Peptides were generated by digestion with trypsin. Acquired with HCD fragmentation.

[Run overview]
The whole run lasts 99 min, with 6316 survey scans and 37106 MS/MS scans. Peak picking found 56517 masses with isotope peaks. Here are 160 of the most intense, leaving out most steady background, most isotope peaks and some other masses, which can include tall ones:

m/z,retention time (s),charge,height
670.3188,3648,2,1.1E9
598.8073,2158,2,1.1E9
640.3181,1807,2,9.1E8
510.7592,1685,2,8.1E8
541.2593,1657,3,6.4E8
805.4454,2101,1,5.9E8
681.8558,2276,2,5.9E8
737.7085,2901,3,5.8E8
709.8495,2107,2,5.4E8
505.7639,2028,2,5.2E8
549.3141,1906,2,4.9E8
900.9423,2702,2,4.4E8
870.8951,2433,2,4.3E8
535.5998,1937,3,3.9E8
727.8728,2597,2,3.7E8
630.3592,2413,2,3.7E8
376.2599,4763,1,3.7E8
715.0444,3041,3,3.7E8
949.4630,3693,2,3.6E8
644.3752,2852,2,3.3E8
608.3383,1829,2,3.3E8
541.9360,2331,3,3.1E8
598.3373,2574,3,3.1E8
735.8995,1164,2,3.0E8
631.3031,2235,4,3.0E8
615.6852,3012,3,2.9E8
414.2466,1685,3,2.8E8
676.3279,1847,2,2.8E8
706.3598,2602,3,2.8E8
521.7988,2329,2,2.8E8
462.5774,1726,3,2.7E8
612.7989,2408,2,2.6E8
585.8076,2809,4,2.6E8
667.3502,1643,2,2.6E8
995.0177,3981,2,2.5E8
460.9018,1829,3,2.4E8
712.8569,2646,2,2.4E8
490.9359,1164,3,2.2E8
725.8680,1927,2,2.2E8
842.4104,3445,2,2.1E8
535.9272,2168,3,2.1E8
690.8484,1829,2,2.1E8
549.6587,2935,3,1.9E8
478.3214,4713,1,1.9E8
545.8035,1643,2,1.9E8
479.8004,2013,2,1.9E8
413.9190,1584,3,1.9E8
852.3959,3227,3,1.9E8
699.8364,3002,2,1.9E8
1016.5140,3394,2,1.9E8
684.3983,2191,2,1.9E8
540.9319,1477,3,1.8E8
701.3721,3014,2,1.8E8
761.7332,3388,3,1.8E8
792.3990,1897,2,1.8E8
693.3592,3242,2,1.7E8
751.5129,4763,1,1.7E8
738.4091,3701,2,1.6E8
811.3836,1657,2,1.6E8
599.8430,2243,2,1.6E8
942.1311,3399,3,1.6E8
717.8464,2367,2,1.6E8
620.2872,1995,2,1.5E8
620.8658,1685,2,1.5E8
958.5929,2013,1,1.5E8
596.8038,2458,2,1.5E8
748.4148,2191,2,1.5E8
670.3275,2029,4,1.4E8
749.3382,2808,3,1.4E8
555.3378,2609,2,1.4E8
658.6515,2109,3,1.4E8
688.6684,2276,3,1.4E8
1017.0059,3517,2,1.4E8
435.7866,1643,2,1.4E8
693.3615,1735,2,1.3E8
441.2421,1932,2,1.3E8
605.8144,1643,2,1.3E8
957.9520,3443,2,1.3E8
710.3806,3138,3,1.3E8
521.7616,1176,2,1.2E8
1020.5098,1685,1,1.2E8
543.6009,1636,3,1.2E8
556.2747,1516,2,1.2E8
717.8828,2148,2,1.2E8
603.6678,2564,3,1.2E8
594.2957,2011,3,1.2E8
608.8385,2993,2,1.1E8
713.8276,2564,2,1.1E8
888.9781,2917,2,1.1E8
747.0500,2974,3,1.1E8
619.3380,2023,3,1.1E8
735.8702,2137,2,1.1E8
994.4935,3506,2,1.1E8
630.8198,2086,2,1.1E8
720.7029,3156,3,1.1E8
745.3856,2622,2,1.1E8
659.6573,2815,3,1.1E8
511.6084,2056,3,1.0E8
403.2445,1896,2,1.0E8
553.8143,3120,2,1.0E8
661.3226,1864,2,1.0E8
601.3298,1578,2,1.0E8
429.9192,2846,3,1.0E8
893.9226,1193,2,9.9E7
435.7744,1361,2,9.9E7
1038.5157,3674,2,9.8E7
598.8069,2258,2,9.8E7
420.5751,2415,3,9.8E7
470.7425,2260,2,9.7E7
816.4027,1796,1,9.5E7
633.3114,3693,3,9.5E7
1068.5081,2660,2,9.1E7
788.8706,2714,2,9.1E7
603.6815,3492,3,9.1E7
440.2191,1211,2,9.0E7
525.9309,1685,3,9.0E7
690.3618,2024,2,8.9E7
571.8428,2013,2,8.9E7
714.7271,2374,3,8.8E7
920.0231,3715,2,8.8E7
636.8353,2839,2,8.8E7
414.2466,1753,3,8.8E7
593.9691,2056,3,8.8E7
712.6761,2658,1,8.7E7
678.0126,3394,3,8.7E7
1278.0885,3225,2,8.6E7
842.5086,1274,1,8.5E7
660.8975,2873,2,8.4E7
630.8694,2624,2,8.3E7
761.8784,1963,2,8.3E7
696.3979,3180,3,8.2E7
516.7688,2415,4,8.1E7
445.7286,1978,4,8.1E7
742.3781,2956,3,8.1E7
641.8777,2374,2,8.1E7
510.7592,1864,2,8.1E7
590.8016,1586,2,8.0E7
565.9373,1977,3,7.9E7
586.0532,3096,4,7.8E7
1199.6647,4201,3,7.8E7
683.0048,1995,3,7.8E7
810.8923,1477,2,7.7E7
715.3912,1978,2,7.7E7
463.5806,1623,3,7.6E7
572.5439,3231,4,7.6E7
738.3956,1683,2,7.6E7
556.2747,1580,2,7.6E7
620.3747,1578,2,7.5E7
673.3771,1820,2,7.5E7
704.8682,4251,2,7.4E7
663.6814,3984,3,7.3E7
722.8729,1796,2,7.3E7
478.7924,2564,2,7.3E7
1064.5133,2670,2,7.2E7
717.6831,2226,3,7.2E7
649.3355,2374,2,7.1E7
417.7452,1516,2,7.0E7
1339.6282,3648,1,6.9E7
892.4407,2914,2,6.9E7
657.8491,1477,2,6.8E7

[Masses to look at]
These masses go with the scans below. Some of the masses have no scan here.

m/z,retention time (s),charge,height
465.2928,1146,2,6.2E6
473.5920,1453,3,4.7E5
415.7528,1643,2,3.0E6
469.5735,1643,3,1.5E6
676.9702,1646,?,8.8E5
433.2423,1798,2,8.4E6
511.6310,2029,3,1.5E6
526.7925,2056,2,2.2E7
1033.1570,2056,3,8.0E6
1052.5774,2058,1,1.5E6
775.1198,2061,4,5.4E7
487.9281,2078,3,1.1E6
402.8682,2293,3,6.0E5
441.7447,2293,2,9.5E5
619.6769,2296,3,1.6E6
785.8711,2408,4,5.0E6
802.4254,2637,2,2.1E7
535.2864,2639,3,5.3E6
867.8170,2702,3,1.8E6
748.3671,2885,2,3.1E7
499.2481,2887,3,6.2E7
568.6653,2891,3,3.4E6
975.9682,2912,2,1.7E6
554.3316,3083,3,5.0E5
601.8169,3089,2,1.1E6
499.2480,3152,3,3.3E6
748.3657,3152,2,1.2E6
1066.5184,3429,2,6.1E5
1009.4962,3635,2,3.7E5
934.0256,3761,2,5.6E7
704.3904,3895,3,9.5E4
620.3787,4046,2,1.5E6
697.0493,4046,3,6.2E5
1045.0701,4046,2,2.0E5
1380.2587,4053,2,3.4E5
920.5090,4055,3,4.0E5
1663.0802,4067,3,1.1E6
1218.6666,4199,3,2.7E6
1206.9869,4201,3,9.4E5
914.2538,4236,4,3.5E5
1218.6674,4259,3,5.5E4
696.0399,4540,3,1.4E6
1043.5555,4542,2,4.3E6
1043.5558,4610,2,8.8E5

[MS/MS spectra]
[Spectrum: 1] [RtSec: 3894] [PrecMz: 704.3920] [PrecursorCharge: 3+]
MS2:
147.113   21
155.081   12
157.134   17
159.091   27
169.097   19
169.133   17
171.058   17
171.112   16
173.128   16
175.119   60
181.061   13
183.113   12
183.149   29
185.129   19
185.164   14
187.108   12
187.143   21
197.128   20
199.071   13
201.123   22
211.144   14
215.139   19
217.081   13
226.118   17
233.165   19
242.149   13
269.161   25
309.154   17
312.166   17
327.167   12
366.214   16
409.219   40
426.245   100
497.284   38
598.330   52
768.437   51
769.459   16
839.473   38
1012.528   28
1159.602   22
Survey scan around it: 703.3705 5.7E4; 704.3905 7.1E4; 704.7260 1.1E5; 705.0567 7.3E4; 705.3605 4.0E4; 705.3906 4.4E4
Peaks accounted for: 175.119 y1 +R, 426.245 y4 +PPG, 497.284 y5 +A, 598.330 y6 +T, 768.437 y8 +GL, 839.473 y9 +A, 217.081 b2 +ES, 1012.528 b10, 1159.602 b11 +F, 312.166 y3-NH3, 409.219 y4-NH3, 199.071 b2-H2O, 155.081 int PG, 157.134 int IA-CO, 169.097 int AP, 171.112 int VA, 183.149 int PI-CO, 185.129 int IA, 187.143 int LT-CO, 197.128 int LT-H2O, 211.144 int PI, 215.139 int LT, 242.149 int IAG
Proposed sequence: ESGTEKPIVAFIAGLTAPPGR (prob. 0.90)

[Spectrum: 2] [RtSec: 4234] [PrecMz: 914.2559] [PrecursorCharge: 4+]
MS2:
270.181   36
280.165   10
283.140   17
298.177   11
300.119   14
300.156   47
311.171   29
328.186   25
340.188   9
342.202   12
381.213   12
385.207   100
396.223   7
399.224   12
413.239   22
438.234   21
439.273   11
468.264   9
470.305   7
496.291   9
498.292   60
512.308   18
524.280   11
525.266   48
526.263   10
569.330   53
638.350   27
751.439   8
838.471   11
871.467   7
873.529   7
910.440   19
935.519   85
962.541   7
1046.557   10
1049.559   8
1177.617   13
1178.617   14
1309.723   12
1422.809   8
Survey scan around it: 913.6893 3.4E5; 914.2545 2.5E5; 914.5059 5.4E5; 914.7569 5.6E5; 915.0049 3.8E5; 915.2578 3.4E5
Peaks accounted for: 381.213 y3 +FSK, 438.234 y4 +G, 525.266 y5 +S, 638.350 y6 +L, 751.439 y7 +L, 838.471 y8 +S, 935.519 y9 +P, 468.264 y9++, 1177.617 y11 +NQ, 270.181 b2 +[Carbamidomethyl]-VL, 385.207 b3 +D, 498.292 b4 +L, 569.330 b5 +A, 1046.557 y10-NH3, 280.165 int PSL-H2O, 283.140 int PGQ, 298.177 int PSL, 300.156 int DLA, 311.171 int PVN, 342.202 int LDL, 396.223 int PGQL, 413.239 int LDLA, 524.280 int PGQLQ, 1178.617 y11 M+1
Proposed sequence: [Carbamidomethyl]-VLDLAIPVNKPGQLQSFLLSGTQNQPSLLSGFSK (prob. 0.40); or other (prob. 0.60)

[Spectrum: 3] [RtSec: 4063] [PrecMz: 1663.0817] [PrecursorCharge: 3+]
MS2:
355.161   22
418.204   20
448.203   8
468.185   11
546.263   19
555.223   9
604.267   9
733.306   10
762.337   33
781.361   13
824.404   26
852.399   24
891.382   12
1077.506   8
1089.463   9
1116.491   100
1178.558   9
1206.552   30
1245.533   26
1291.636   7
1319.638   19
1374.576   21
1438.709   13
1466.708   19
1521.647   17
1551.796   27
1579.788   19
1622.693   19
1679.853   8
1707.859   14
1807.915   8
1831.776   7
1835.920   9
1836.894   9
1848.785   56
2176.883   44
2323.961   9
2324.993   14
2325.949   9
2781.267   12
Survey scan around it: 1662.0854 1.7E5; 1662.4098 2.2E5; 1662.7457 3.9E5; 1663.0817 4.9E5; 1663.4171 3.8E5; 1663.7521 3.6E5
Peaks accounted for: no ion series assigned
Proposed sequence: no peptide assigned

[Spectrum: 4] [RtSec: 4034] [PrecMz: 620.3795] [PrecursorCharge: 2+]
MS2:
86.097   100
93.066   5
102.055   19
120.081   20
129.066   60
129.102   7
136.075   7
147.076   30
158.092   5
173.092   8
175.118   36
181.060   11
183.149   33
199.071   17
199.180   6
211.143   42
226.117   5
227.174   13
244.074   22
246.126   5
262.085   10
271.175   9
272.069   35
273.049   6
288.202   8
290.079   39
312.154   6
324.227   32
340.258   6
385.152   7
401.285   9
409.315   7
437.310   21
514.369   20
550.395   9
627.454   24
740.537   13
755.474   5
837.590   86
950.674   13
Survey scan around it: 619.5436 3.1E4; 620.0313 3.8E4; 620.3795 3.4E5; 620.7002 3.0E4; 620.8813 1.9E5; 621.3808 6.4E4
Peaks accounted for: 175.118 y1 +R, 288.202 y2 +I, 401.285 y3 +I, 514.369 y4 +L, 627.454 y5 +I, 740.537 y6 +L, 837.590 y7 +P, 950.674 y8 +L, 290.079 b2 +EC[Carbamidomethyl], 158.092 y1-NH3, 271.175 y2-NH3, 272.069 b2-H2O, 385.152 b3-H2O, 102.055 a1, 262.085 a2, 183.149 int LP-CO, 199.180 int LI-CO, 211.143 int LP, 227.174 int LI, 324.227 int LPL, 340.258 int LIL, 437.310 int LPLI, 550.395 int PLILI, 86.097 imm(L/I)
Proposed sequence: EC[Carbamidomethyl]LPLILIIR (prob. 0.50); or EC[Carbamidomethyl]LPLILILR (prob. 0.50)

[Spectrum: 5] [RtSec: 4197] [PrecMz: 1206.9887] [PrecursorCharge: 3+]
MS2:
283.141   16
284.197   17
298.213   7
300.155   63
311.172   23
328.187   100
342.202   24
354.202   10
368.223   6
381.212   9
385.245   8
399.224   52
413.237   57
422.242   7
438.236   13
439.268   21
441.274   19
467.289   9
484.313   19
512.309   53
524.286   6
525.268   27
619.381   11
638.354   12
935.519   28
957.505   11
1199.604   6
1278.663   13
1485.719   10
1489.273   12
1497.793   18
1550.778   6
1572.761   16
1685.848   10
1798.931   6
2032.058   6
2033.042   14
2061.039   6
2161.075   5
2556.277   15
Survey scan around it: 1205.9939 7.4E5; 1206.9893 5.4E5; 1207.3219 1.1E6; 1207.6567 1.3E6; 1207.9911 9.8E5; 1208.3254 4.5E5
Peaks accounted for: no ion series assigned
Proposed sequence: no confident match

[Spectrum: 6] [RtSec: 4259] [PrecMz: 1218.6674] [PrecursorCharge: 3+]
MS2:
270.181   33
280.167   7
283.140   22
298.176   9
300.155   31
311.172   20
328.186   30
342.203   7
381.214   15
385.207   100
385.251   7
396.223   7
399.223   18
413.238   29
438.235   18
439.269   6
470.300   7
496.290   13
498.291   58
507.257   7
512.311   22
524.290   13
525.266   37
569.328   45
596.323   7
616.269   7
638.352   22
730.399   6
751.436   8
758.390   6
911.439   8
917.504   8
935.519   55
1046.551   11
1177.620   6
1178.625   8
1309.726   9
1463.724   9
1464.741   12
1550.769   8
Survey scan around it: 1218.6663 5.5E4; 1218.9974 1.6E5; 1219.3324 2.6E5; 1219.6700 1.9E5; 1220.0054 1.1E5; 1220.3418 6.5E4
Peaks accounted for: 381.214 y3 +FSK, 438.235 y4 +G, 525.266 y5 +S, 638.352 y6 +L, 751.436 y7 +L, 935.519 y9 +PS, 1177.620 y11 +NQ, 1550.769 y15, 270.181 b2 +[Carbamidomethyl]-VL, 385.207 b3 +D, 498.291 b4 +L, 569.328 b5 +A, 507.257 y5-H2O, 917.504 y9-H2O, 1046.551 y10-NH3, 470.300 a4, 280.167 int PSL-H2O, 283.140 int PGQ, 298.176 int PSL, 300.155 int DLA, 311.172 int PVN, 342.203 int LDL, 396.223 int PGQL, 413.238 int LDLA, 1178.625 y11 M+1
Proposed sequence: [Carbamidomethyl]-VLDLAIPVNKPGQLQSFLLSGTQNQPSLLSGFSK (prob. 0.40); or other (prob. 0.60)

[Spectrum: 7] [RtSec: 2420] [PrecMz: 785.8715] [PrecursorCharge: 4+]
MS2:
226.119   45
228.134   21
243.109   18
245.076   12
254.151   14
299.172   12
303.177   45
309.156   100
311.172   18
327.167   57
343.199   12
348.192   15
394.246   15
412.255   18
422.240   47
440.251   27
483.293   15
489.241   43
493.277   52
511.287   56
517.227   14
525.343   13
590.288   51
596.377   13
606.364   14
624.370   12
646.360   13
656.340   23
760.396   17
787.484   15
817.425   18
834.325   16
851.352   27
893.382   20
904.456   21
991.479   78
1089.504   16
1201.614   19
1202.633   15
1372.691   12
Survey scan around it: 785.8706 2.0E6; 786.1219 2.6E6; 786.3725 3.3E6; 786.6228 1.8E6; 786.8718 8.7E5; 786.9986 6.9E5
Peaks accounted for: 303.177 y3 +AGR, 489.241 y5 +GE, 590.288 y6 +T, 760.396 y8 +GL, 817.425 y9 +G, 904.456 y10 +S, 991.479 y11 +S, 1201.614 y13 +PI, 1372.691 y15 +GN, 517.227 b4, 851.352 b7 +YGN, 834.325 b7-NH3, 228.134 int GGL, 311.172 int NPV
Proposed sequence: K[Carbamyl]TDEYGNPVNQVDQHGNPISSGGLTGEAGR (prob. 0.35); or [Carbamyl]-KTDEYGNPVNQVDQHGNPISSGGLTGEAGR (prob. 0.05); or other (prob. 0.60)

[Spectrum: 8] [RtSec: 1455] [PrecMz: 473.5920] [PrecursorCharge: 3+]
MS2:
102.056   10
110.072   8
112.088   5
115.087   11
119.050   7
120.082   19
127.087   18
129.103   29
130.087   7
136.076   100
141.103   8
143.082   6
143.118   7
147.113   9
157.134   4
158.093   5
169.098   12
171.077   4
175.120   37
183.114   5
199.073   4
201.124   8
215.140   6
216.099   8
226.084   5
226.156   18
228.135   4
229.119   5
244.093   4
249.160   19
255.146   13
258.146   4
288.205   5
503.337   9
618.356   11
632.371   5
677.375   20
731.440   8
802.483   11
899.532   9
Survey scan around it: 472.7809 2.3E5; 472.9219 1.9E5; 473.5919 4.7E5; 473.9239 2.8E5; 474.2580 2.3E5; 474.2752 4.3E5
Peaks accounted for: 175.120 y1 +R, 503.337 y4 +TVK, 618.356 y5 +D, 731.440 y6 +L, 802.483 y7 +A, 899.532 y8 +P, 158.093 y1-NH3, 249.160 a2, 141.103 int PA-CO, 169.098 int PA, 183.114 int TV-H2O, 201.124 int TV, 216.099 int NE-CO, 226.084 int NE-H2O, 228.135 int LN, 229.119 int LD, 244.093 int NE, 102.056 imm(E), 112.088 imm(R-NH3), 136.076 imm(Y)
Proposed sequence: YLNEPALDTVKR (prob. 0.75); or YLNEPAIDTVKR (prob. 0.25)

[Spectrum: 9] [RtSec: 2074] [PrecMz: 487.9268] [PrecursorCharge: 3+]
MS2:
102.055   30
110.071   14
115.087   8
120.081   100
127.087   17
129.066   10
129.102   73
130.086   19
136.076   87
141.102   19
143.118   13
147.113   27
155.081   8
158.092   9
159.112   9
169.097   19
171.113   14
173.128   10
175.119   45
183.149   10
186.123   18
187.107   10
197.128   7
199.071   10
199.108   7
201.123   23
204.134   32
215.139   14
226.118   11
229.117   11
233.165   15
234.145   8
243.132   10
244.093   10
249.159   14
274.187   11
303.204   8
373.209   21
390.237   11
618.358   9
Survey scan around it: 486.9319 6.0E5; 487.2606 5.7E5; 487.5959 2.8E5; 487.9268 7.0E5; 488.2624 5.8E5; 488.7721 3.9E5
Peaks accounted for: 147.113 y1 +K, 618.358 y6, 129.102 y1-H2O, 130.086 y1-NH3, 102.055 imm(E)
Proposed sequence: TKGEVEAEMAGVLK (prob. 0.25); or [Carbamyl]-YLNEPALDTVKR (prob. 0.10); or other (prob. 0.65)

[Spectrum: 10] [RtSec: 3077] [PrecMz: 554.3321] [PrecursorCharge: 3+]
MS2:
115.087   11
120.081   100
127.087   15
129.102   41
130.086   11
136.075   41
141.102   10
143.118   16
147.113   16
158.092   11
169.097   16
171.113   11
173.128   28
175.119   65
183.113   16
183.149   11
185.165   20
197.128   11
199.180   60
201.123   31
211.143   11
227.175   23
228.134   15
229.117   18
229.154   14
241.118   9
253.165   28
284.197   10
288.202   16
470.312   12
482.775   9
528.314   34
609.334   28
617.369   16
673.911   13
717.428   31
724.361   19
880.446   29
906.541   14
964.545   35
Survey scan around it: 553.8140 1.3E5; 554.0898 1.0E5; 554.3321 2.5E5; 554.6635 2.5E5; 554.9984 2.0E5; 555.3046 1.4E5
Peaks accounted for: 175.119 y1 +R, 288.202 y2 +I, 528.314 y4 +PE[Methyl], 964.545 y8, 482.775 y8++, 617.369 y10++ +IR, 673.911 y11++ +L, 717.428 y12++ +S, 228.134 b3 +GGL, 158.092 y1-NH3
Proposed sequence: GGLSLIRPPLEPE[Methyl]IR (prob. 0.85); or other (prob. 0.15)

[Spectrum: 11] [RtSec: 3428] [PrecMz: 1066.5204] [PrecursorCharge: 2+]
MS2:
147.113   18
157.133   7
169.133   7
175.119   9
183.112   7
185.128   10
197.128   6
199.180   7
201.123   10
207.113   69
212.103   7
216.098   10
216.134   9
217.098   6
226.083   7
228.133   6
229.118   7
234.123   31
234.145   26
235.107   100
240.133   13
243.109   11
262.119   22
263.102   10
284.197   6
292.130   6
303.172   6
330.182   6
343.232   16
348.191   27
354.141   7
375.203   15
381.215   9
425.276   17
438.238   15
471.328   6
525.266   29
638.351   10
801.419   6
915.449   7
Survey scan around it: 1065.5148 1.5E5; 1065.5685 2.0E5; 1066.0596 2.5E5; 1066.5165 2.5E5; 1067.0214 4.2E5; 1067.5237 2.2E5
Peaks accounted for: 147.113 y1 +K, 234.145 y2 +S, 381.215 y3 +F, 438.238 y4 +G, 525.266 y5 +S, 638.351 y6 +L, 801.419 y7 +Y, 915.449 y8 +N, 235.107 b2 +SF, 348.191 b3 +L, 216.134 y2-H2O, 217.098 b2-H2O, 330.182 b3-H2O, 207.113 a2, 183.112 int LS-H2O, 201.123 int LS, 243.109 int NQ, 292.130 int SGF
Proposed sequence: SFLLSGNQNQQNYLSGFSK (prob. 0.99)

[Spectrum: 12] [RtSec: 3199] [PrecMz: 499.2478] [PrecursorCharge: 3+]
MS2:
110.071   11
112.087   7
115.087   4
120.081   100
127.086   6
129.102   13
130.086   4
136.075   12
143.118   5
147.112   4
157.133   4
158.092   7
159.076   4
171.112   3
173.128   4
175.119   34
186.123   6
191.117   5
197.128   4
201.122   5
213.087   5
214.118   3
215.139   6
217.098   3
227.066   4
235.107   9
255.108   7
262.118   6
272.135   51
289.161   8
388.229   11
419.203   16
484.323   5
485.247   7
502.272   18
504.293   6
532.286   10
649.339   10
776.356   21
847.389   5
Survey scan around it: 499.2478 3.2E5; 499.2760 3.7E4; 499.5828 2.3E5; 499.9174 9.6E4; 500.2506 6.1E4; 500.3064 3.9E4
Peaks accounted for: 175.119 y1 +R, 289.161 y2 +N, 388.229 y3 +V, 502.272 y4 +N, 649.339 y5 +F, 272.135 b2 +RD, 419.203 b3 +F, 532.286 b4 +L, 776.356 b6 +ED, 847.389 b7 +A, 158.092 y1-NH3, 485.247 y4-NH3, 255.108 b2-NH3, 504.293 a4, 186.123 int NV-CO, 214.118 int NV, 262.118 int FN, 112.087 imm(R-NH3), 120.081 imm(F)
Proposed sequence: RDFLEDAFNVNR (prob. 0.99)

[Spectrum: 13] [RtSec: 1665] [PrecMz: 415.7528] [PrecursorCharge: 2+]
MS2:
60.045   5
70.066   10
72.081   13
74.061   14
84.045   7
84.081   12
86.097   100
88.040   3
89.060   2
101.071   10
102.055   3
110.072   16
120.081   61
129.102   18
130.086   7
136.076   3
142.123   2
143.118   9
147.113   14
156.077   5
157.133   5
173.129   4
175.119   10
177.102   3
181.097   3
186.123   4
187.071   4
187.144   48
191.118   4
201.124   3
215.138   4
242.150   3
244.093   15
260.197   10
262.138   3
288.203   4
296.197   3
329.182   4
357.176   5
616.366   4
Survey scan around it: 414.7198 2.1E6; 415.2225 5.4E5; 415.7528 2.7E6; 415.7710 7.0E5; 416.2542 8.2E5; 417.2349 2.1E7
Peaks accounted for: 147.113 y1 +K, 260.197 y2 +L, 616.366 y6, 215.138 b2 +TL, 129.102 y1-H2O, 130.086 y1-NH3, 74.061 a1, 187.144 a2, 187.071 int DA, 242.150 int AGL, 244.093 int DAG, 357.176 int LDAG, 84.081 imm(K-NH3), 86.097 imm(L/I), 88.040 imm(D)
Proposed sequence: TLDAGLLK (prob. 0.25); or other (prob. 0.75)

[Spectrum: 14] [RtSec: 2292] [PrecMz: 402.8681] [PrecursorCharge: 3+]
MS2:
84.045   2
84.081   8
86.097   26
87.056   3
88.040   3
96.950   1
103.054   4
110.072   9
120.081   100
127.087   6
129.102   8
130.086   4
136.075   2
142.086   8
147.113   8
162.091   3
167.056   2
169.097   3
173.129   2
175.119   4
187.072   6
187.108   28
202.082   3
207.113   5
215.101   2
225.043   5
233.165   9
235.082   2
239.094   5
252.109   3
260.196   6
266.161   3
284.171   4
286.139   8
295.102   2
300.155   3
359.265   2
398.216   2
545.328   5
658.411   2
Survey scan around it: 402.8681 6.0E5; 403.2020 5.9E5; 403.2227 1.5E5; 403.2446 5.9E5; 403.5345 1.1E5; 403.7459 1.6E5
Peaks accounted for: 147.113 y1 +K, 284.171 y2 +H, 398.216 y3 +N, 215.101 b2 +DV, 129.102 y1-H2O, 130.086 y1-NH3, 266.161 y2-H2O, 88.040 a1, 187.108 a2, 202.082 int SN, 252.109 int NH, 84.081 imm(K-NH3), 87.056 imm(N), 110.072 imm(H), 120.081 imm(F)
Proposed sequence: DVFSNFVNHK (prob. 0.90)

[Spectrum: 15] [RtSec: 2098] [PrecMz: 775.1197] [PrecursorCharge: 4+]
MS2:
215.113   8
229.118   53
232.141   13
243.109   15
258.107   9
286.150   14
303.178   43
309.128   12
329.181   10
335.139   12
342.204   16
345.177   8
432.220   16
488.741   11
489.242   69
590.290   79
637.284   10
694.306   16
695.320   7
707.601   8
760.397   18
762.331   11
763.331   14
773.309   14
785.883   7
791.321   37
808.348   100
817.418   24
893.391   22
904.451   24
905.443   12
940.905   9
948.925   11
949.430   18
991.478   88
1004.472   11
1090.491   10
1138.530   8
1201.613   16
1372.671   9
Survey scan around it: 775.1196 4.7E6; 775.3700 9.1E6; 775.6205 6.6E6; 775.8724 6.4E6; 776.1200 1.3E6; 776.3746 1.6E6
Peaks accounted for: 232.141 y2 +GR, 303.178 y3 +A, 432.220 y4 +E, 489.242 y5 +G, 590.290 y6 +T, 760.397 y8 +GL, 817.418 y9 +G, 904.451 y10 +S, 991.478 y11 +S, 1201.613 y13 +PI, 1372.671 y15 +GN, 345.177 b3 +KTD, 637.284 b5 +EY, 694.306 b6 +G, 808.348 b7 +N, 1004.472 b9 +PV, 948.925 b17++, 215.113 y2-NH3, 286.150 y3-NH3, 791.321 b7-NH3, 243.109 int NQ, 258.107 int GEA, 309.128 int HGN, 329.181 int GGLT, 949.430 b17++ M+1
Proposed sequence: KTDEYGNPVNQVDQHGNPISSGGLTGEAGR (prob. 0.99)

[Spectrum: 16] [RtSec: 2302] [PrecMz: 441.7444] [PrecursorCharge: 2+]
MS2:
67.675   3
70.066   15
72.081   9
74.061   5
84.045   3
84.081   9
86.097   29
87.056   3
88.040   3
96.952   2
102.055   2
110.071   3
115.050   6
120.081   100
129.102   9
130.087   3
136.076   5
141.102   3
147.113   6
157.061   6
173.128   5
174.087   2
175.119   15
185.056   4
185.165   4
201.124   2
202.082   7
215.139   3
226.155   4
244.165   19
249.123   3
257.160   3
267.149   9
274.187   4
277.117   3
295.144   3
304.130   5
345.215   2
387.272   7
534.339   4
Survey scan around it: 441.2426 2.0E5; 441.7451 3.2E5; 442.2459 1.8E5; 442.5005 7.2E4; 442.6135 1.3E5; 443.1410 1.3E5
Peaks accounted for: 175.119 y1 +R, 274.187 y2 +V, 387.272 y3 +L, 534.339 y4 +F, 202.082 b2 +SN, 257.160 y2-NH3, 185.056 b2-NH3, 174.087 a2, 267.149 int FF-CO, 295.144 int FF, 72.081 imm(V), 86.097 imm(L/I), 87.056 imm(N), 120.081 imm(F)
Proposed sequence: SNFFLVR (prob. 0.99)

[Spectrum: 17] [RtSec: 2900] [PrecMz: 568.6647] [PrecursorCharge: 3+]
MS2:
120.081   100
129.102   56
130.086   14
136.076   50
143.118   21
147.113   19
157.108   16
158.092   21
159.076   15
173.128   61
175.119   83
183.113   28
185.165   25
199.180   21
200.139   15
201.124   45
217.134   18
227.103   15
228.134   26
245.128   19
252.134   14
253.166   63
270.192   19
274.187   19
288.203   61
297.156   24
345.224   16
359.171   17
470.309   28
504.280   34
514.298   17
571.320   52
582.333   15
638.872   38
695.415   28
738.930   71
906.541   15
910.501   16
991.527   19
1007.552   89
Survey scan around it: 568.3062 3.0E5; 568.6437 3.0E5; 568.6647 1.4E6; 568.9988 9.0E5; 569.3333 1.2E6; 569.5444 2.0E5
Relative to scan 10, the neutral mass is about 43.00 Da heavier. The peaks in common include that scan's b3, y1 and y2. Shifted by that mass, divided by the ion's charge: that scan's y4 to 571.320, y8 to 1007.552, y8++ to 504.280, y10++ to 638.872, y11++ to 695.415.
Peaks accounted for: 175.119 y1 +R, 288.203 y2 +I, 571.320 y4 +PE[Carbamidomethyl], 910.501 y7 +PLE, 1007.552 y8 +P, 504.280 y8++, 582.333 y9++ +R, 638.872 y10++ +I, 695.415 y11++ +L, 738.930 y12++ +S, 228.134 b3 +GGL, 157.108 y1-H2O, 158.092 y1-NH3, 270.192 y2-H2O, 297.156 b4-H2O, 200.139 a3, 173.128 int LS-CO, 183.113 int LS-H2O, 201.124 int LS, 227.103 int EP, 470.309 int SLIR
Proposed sequence: GGLSLIRPPLEPE[Carbamidomethyl]IR (prob. 0.60); or GGLSLIRPPLE[Carbamidomethyl]PEIR (prob. 0.10); or other (prob. 0.30)

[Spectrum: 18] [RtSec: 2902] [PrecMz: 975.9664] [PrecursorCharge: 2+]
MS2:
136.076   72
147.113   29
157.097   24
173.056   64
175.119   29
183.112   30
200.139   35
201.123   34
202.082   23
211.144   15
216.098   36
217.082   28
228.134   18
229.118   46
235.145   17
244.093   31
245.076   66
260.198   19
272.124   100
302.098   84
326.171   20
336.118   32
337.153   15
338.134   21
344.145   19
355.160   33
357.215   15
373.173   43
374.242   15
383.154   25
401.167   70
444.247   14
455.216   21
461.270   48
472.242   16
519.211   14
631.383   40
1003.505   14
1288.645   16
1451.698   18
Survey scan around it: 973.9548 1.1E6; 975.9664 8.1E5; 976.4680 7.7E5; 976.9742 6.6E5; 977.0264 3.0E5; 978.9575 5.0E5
Peaks accounted for: 147.113 y1 +K, 260.198 y2 +L, 374.242 y3 +N, 461.270 y4 +S, 631.383 y6 +GL, 1003.505 y9 +NEE, 1288.645 y12 +GDI, 1451.698 y13 +Y, 157.097 b2 +VG, 272.124 b3 +D, 401.167 b4 +E, 357.215 y3-NH3, 444.247 y4-NH3, 383.154 b4-H2O, 373.173 a4, 302.098 int GDE, 336.118 int YGD, 344.145 int DEV, 136.076 imm(Y)
Proposed sequence: VGDEVYGDINEEGLSNLK (prob. 0.99)

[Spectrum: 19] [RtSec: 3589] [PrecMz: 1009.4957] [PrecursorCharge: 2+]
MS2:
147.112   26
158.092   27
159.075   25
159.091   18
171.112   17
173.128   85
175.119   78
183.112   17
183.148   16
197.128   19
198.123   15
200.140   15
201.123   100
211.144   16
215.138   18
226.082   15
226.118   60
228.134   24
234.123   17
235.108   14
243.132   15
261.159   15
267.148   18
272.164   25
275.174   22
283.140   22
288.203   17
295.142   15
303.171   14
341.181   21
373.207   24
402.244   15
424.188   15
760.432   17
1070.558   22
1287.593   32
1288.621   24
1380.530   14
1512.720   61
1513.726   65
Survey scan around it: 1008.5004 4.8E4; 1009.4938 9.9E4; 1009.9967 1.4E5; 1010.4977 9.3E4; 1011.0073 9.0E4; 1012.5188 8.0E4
Peaks accounted for: 175.119 y1 +R, 288.203 y2 +L, 402.244 y4 +GG, 760.432 y8, 1070.558 y10 +FY, 1512.720 y14, 201.123 b2 +SL, 158.092 y1-NH3, 183.112 b2-H2O, 341.181 b4-H2O, 173.128 a2, 159.075 int AS, 171.112 int AV, 198.123 int PQ-CO, 226.118 int PQ, 228.134 int AVG, 235.108 int SF, 283.140 int PQG, 1513.726 y14 M+1
Proposed sequence: SLASFPQGC[Carbamidomethyl]FYSTAVGGLR (prob. 0.99)

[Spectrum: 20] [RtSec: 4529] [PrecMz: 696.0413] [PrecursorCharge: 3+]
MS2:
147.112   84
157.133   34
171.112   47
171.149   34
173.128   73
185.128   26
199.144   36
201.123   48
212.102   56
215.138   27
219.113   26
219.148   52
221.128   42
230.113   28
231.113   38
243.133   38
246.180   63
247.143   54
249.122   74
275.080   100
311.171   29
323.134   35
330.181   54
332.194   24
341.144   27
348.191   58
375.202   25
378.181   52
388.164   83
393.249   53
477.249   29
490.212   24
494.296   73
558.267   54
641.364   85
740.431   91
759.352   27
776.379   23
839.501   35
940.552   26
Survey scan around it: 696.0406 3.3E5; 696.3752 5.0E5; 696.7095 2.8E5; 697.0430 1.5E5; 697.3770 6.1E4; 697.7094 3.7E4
Peaks accounted for: 147.112 y1 +K, 246.180 y2 +V, 393.249 y3 +F, 494.296 y4 +T, 641.364 y5 +F, 740.431 y6 +V, 839.501 y7 +V, 940.552 y8 +T, 171.112 b2 +AV, 558.267 b5 +C[Carbamidomethyl]NL, 776.379 b7 +FA, 759.352 b7-NH3, 212.102 int GAT-H2O, 230.113 int GAT, 330.181 int VFT-H2O, 332.194 int LFA, 348.191 int VFT, 375.202 int NLF, 388.164 int C[Carbamidomethyl]NL
Proposed sequence: AVC[Carbamidomethyl]NLFALEGATVVFTFVK (prob. 0.99)

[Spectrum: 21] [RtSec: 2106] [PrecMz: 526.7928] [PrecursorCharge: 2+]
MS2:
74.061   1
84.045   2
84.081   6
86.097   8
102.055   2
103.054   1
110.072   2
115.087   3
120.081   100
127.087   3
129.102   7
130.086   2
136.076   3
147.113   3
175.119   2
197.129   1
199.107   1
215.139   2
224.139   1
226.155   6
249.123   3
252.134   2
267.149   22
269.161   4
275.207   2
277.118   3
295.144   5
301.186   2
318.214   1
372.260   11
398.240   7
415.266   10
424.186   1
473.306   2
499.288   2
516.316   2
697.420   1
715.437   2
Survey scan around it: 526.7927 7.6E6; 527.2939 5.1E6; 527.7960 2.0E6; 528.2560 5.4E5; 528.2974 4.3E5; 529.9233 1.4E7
Peaks accounted for: 147.113 y1 +K, 275.207 y2 +K, 372.260 y3 +P, 473.306 y4 +T, 295.144 b2 +FF, 424.186 b3 +E, 129.102 y1-H2O, 130.086 y1-NH3, 267.149 a2, 199.107 int TP, 226.155 int PK, 249.123 int FE-CO, 277.118 int FE, 74.061 imm(T), 84.045 imm(E-H2O), 84.081 imm(K-NH3), 102.055 imm(E), 120.081 imm(F)
Proposed sequence: FFEVGTPKK (prob. 0.85); or other (prob. 0.15)

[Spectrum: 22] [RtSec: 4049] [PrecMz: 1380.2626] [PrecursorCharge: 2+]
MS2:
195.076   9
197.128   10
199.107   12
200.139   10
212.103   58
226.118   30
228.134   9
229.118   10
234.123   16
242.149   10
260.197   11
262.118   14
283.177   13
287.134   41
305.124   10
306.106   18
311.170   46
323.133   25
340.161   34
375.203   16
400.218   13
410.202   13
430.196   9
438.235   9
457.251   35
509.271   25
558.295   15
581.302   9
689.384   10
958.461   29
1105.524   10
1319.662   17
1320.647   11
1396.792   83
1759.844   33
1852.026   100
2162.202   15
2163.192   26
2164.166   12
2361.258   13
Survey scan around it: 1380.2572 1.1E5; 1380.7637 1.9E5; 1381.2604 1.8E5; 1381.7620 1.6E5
Peaks accounted for: 457.251 y4, 558.295 y5 +T, 1396.792 y13, 1852.026 y18, 2162.202 y21 +PNV, 287.134 b3 +TAN, 400.218 b4 +L, 311.170 int PNV, 410.202 int PTPN, 509.271 int PTPNV, 2163.192 y21 M+1
Proposed sequence: TANLPTPNVPATSVPPIYAALLTPQGR (prob. 0.90)

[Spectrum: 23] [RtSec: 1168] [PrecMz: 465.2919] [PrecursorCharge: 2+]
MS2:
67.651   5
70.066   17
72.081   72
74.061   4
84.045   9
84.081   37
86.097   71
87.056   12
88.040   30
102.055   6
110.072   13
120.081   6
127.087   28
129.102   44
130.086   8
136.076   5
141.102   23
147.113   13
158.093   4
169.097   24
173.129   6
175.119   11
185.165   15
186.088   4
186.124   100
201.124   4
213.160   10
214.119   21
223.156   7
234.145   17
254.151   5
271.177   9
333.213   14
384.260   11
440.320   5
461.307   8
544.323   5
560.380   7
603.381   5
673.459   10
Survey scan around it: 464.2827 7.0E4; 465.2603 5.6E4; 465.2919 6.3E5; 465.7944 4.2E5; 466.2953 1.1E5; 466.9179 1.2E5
Peaks accounted for: 147.113 y1 +K, 234.145 y2 +S, 333.213 y3 +V, 461.307 y4 +K, 560.380 y5 +V, 673.459 y6 +I, 129.102 y1-H2O, 130.086 y1-NH3, 440.320 int VIVK, 72.081 imm(V), 84.081 imm(K-NH3), 86.097 imm(L/I), 87.056 imm(N)
Proposed sequence: [Carbamyl]-NVIVKVSK (prob. 0.40); or NVIVK[Carbamyl]VSK (prob. 0.20); or other (prob. 0.40)

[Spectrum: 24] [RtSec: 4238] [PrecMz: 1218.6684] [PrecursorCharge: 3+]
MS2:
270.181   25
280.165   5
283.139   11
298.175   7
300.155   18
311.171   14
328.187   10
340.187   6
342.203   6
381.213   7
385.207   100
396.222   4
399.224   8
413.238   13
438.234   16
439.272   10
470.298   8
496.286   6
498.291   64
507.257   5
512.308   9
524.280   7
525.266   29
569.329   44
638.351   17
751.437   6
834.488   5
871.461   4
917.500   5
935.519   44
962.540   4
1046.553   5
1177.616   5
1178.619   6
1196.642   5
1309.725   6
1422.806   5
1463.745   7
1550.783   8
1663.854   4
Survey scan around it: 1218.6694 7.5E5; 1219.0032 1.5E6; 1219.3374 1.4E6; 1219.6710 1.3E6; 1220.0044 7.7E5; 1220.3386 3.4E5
Peaks accounted for: 381.213 y3 +FSK, 438.234 y4 +G, 525.266 y5 +S, 638.351 y6 +L, 751.437 y7 +L, 935.519 y9 +PS, 1177.616 y11 +NQ, 1463.745 y14 +GTQ, 1550.783 y15 +S, 1663.854 y16 +L, 270.181 b2 +[Carbamidomethyl]-VL, 385.207 b3 +D, 498.291 b4 +L, 569.329 b5 +A, 507.257 y5-H2O, 917.500 y9-H2O, 1046.553 y10-NH3, 470.298 a4, 280.165 int PSL-H2O, 283.139 int PGQ, 298.175 int PSL, 300.155 int DLA, 311.171 int PVN, 342.203 int LDL, 396.222 int PGQL, 413.238 int LDLA, 524.280 int PGQLQ, 1178.619 y11 M+1
Proposed sequence: [Carbamidomethyl]-VLDLAIPVNKPGQLQSFLLSGTQNQPSLLSGFSK (prob. 0.40); or other (prob. 0.60)

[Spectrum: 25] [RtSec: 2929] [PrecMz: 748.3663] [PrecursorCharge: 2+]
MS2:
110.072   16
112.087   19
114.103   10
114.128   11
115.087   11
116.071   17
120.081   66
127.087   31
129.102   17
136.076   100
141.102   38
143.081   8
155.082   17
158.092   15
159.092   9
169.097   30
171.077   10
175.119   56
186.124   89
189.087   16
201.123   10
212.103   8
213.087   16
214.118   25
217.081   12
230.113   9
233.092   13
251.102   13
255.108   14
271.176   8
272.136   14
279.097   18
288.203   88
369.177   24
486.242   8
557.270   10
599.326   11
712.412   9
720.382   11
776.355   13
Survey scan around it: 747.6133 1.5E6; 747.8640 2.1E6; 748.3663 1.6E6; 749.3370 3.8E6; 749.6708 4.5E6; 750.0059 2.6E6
The same neutral mass as scan 12, at another charge, but 5 min earlier. Shared peaks include that scan's b2, b6 and y1.
Peaks accounted for: 175.119 y1 +R, 720.382 y6, 272.136 b2 +RD, 776.355 b6, 158.092 y1-NH3, 255.108 b2-NH3, 112.087 imm(R-NH3), 120.081 imm(F)
Proposed sequence: RDFLEDAFNVNR (prob. 0.90)

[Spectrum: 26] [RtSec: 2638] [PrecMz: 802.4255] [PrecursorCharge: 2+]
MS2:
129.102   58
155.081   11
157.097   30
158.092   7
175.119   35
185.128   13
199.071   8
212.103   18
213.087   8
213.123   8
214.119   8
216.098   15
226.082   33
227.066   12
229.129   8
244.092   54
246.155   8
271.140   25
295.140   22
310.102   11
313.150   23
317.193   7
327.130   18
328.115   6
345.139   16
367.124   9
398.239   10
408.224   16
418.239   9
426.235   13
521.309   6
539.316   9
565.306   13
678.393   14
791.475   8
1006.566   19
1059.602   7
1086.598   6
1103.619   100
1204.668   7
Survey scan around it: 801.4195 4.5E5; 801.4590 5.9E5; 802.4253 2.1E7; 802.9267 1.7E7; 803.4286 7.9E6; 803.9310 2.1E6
Peaks accounted for: 175.119 y1 +R, 246.155 y2 +A, 317.193 y3 +A, 418.239 y4 +T, 565.306 y5 +F, 678.393 y6 +L, 791.475 y7 +I, 1006.566 y10 +GGT, 1103.619 y11 +P, 1204.668 y12 +T, 157.097 b2 +GV, 271.140 b3 +N, 158.092 y1-NH3, 229.129 y2-NH3, 1086.598 y11-NH3, 129.102 a2, 155.081 int PG, 212.103 int PGG, 214.119 int VN, 216.098 int GGT, 226.082 int NE-H2O, 244.092 int NE, 313.150 int TPGG, 327.130 int NET-H2O, 345.139 int NET, 426.235 int PGGTI, 539.316 int PGGTIL
Proposed sequence: GVNETPGGTILFTAAR (prob. 0.99)

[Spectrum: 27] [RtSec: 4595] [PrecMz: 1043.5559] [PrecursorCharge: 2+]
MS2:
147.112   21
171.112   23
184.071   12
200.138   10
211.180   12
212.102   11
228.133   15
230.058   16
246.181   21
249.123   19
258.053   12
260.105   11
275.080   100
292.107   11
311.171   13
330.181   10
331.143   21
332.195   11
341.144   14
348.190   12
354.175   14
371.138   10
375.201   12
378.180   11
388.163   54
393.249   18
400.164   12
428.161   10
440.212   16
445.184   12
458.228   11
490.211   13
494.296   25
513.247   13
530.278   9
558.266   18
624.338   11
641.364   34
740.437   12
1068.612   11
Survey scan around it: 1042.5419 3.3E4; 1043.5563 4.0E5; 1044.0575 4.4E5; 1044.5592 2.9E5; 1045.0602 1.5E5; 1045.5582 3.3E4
Same neutral mass as scan 20, at another charge. Shared peaks include that scan's b2, b5, y1, y2, y3, y4, y5 and y6.
Peaks accounted for: 147.112 y1 +K, 246.181 y2 +V, 393.249 y3 +F, 494.296 y4 +T, 641.364 y5 +F, 740.437 y6 +V, 1068.612 y10, 171.112 b2 +AV, 331.143 b3 +C[Carbamidomethyl], 445.184 b4 +N, 558.266 b5 +L, 624.338 y5-NH3, 428.161 b4-NH3, 530.278 a5, 330.181 int VFT-H2O, 332.195 int LFA, 348.190 int VFT, 375.201 int NLF, 388.163 int C[Carbamidomethyl]NL
Proposed sequence: AVC[Carbamidomethyl]NLFALEGATVVFTFVK (prob. 0.99)

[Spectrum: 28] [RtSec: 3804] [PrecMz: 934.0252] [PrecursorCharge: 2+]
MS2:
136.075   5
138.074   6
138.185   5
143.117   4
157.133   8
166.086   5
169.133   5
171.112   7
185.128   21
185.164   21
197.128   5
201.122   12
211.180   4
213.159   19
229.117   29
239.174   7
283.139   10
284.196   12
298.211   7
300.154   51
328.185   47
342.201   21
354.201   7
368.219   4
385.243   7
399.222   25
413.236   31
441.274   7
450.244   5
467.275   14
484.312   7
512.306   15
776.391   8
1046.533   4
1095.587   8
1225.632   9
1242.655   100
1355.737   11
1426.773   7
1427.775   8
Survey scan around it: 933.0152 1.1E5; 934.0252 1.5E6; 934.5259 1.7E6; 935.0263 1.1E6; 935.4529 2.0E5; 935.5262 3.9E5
Peaks accounted for: 166.086 y1 +F, 776.391 y7, 1046.533 y9 +NR, 1242.655 y11 +PV, 1355.737 y12 +I, 1426.773 y13 +A, 213.159 b2 +VL, 328.185 b3 +D, 441.274 b4 +L, 512.306 b5 +A, 1225.632 y11-NH3, 185.164 a2, 484.312 a5, 157.133 int LA-CO, 169.133 int PV-CO, 185.128 int LA, 197.128 int PV, 201.122 int LD-CO, 229.117 int LD, 283.139 int PGQ, 298.211 int LAI, 300.154 int DLA, 342.201 int LDL, 413.236 int LDLA, 1427.775 y13 M+1
Proposed sequence: VLDLAIPVNRPGQLQSF (prob. 0.35); or VLDLAIPVNRPGQIQSF (prob. 0.30); or VLDLALPVNRPGQLQSF (prob. 0.30)

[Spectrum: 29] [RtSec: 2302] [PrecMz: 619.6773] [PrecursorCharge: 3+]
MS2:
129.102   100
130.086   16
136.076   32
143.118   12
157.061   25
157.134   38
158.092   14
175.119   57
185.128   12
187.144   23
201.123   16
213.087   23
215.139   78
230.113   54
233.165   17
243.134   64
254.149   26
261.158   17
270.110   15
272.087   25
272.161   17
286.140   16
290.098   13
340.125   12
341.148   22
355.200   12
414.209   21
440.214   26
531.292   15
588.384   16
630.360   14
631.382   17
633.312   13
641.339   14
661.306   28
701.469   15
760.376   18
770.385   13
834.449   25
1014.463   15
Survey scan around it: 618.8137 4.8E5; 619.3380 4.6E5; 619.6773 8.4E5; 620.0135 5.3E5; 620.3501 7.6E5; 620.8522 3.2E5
Peaks accounted for: 230.113 y2 +PN, 185.128 b2 +AL, 272.161 b3 +S, 661.306 b6 +DHH, 760.376 b7 +V, 213.087 y2-NH3, 254.149 b3-H2O, 157.134 a2, 633.312 a6, 340.125 int SDH
Proposed sequence: ALSDHHVILEGTLLKPN (prob. 0.65); or ALSDHHVLLEGTLLKPN (prob. 0.05); or other (prob. 0.30)

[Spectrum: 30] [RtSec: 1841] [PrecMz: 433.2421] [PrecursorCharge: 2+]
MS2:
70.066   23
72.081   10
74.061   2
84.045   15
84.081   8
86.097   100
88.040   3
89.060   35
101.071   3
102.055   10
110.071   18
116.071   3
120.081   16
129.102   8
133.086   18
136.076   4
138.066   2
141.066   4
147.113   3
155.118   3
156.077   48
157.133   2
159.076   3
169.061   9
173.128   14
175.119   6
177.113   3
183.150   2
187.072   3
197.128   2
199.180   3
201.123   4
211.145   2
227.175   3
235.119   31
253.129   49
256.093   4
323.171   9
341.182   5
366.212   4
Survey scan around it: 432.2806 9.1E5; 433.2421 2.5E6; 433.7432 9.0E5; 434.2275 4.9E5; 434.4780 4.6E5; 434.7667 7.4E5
Peaks accounted for: 156.077 y1 +H, 253.129 y2 +P, 366.212 y3 +L, 187.072 b2 +EG, 138.066 y1-H2O, 235.119 y2-H2O, 169.061 b2-H2O, 256.093 b3-H2O, 102.055 a1, 159.076 a2, 173.128 int SL-CO, 183.150 int LP-CO, 199.180 int LL-CO, 201.123 int SL, 211.145 int LP, 227.175 int LL, 70.066 imm(P), 84.045 imm(E-H2O), 86.097 imm(L/I), 110.071 imm(H)
Proposed sequence: EGSLLLPH (prob. 0.45); or EGSILLPH (prob. 0.45)

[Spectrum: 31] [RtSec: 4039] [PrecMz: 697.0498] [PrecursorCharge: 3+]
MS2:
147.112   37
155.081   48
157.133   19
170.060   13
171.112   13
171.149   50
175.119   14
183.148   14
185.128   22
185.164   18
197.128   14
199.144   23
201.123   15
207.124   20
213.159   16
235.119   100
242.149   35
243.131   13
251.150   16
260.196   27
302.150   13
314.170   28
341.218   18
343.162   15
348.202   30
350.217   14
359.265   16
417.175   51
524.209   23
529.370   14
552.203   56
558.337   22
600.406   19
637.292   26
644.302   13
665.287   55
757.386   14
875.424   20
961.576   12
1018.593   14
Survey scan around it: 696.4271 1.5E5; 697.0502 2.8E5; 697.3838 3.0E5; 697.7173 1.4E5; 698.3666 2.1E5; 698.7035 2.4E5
Peaks accounted for: 147.112 y1 +K, 260.196 y2 +I, 359.265 y3 +V, 529.370 y5 +GI, 600.406 y6 +A, 961.576 y9 +FDV, 1018.593 y10 +G, 552.203 b5, 665.287 b6 +L, 875.424 b8 +PI, 524.209 a5, 637.292 a6, 242.149 int AGI, 302.150 int PGF, 341.218 int VAGI, 343.162 int DVAG, 348.202 int PHL, 417.175 int PGFD, 558.337 int PHLPI
Proposed sequence: DSDPHLPIVPGFDVAGIVIK (prob. 0.99)

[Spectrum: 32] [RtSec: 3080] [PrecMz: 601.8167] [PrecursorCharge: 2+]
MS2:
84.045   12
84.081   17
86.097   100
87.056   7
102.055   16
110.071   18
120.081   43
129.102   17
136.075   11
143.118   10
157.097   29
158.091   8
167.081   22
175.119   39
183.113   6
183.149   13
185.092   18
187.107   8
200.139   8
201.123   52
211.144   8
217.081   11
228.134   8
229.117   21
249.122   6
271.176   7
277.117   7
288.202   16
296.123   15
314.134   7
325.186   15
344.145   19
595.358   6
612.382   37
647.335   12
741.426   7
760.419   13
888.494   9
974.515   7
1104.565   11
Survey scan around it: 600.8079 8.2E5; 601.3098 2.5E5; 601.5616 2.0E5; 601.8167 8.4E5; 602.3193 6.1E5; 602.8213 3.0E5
Peaks accounted for: 175.119 y1 +R, 288.202 y2 +L, 647.335 y5 +TEE, 760.419 y6 +I, 974.515 y8 +DV, 229.117 b2 +DL, 344.145 b3 +D, 158.091 y1-NH3, 271.176 y2-NH3, 201.123 a2, 84.045 imm(E-H2O), 86.097 imm(L/I), 102.055 imm(E)
Proposed sequence: DLDVITEELR (prob. 0.99)

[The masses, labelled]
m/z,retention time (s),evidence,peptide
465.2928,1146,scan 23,[Carbamyl]-NVIVKVSK (only a guess)
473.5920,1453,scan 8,YLNEPALDTVKR (I or L uncertain)
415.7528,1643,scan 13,TLDAGLLK (only a guess)
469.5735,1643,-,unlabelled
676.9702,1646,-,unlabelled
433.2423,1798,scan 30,EGSLLLPH (I or L uncertain)
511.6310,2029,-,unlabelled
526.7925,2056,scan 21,FFEVGTPKK
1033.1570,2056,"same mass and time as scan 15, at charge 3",KTDEYGNPVNQVDQHGNPISSGGLTGEAGR
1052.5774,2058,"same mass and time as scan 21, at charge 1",FFEVGTPKK
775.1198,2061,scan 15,KTDEYGNPVNQVDQHGNPISSGGLTGEAGR
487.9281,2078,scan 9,TKGEVEAEMAGVLK (only a guess)
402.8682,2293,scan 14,DVFSNFVNHK
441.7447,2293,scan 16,SNFFLVR
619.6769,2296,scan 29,ALSDHHVILEGTLLKPN (uncertain)
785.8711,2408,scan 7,K[Carbamyl]TDEYGNPVNQVDQHGNPISSGGLTGEAGR (only a guess)
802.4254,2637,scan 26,GVNETPGGTILFTAAR
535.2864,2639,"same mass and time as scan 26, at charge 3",GVNETPGGTILFTAAR
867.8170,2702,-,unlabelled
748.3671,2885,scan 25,RDFLEDAFNVNR
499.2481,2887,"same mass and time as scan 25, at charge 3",RDFLEDAFNVNR
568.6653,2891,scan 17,GGLSLIRPPLEPE[Carbamidomethyl]IR (uncertain)
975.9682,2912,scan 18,VGDEVYGDINEEGLSNLK
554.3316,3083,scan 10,GGLSLIRPPLEPE[Methyl]IR
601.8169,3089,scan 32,DLDVITEELR
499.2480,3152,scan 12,RDFLEDAFNVNR
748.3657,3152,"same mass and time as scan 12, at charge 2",RDFLEDAFNVNR
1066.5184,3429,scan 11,SFLLSGNQNQQNYLSGFSK
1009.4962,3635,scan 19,SLASFPQGC[Carbamidomethyl]FYSTAVGGLR
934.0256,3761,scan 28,VLDLAIPVNRPGQLQSF (I or L uncertain)
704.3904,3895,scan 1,ESGTEKPIVAFIAGLTAPPGR
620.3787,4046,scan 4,EC[Carbamidomethyl]LPLILIIR (I or L uncertain)
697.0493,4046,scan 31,DSDPHLPIVPGFDVAGIVIK
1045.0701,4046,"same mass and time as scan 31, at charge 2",DSDPHLPIVPGFDVAGIVIK
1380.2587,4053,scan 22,TANLPTPNVPATSVPPIYAALLTPQGR
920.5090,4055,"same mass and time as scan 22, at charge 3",TANLPTPNVPATSVPPIYAALLTPQGR
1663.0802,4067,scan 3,unlabelled
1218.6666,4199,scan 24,[Carbamidomethyl]-VLDLAIPVNKPGQLQSFLLSGTQNQPSLLSGFSK (only a guess)
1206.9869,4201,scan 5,unlabelled
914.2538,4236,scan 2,[Carbamidomethyl]-VLDLAIPVNKPGQLQSFLLSGTQNQPSLLSGFSK (only a guess)
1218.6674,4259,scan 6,[Carbamidomethyl]-VLDLAIPVNKPGQLQSFLLSGTQNQPSLLSGFSK (only a guess)
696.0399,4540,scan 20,AVC[Carbamidomethyl]NLFALEGATVVFTFVK
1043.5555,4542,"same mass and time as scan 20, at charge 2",AVC[Carbamidomethyl]NLFALEGATVVFTFVK
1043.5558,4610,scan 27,AVC[Carbamidomethyl]NLFALEGATVVFTFVK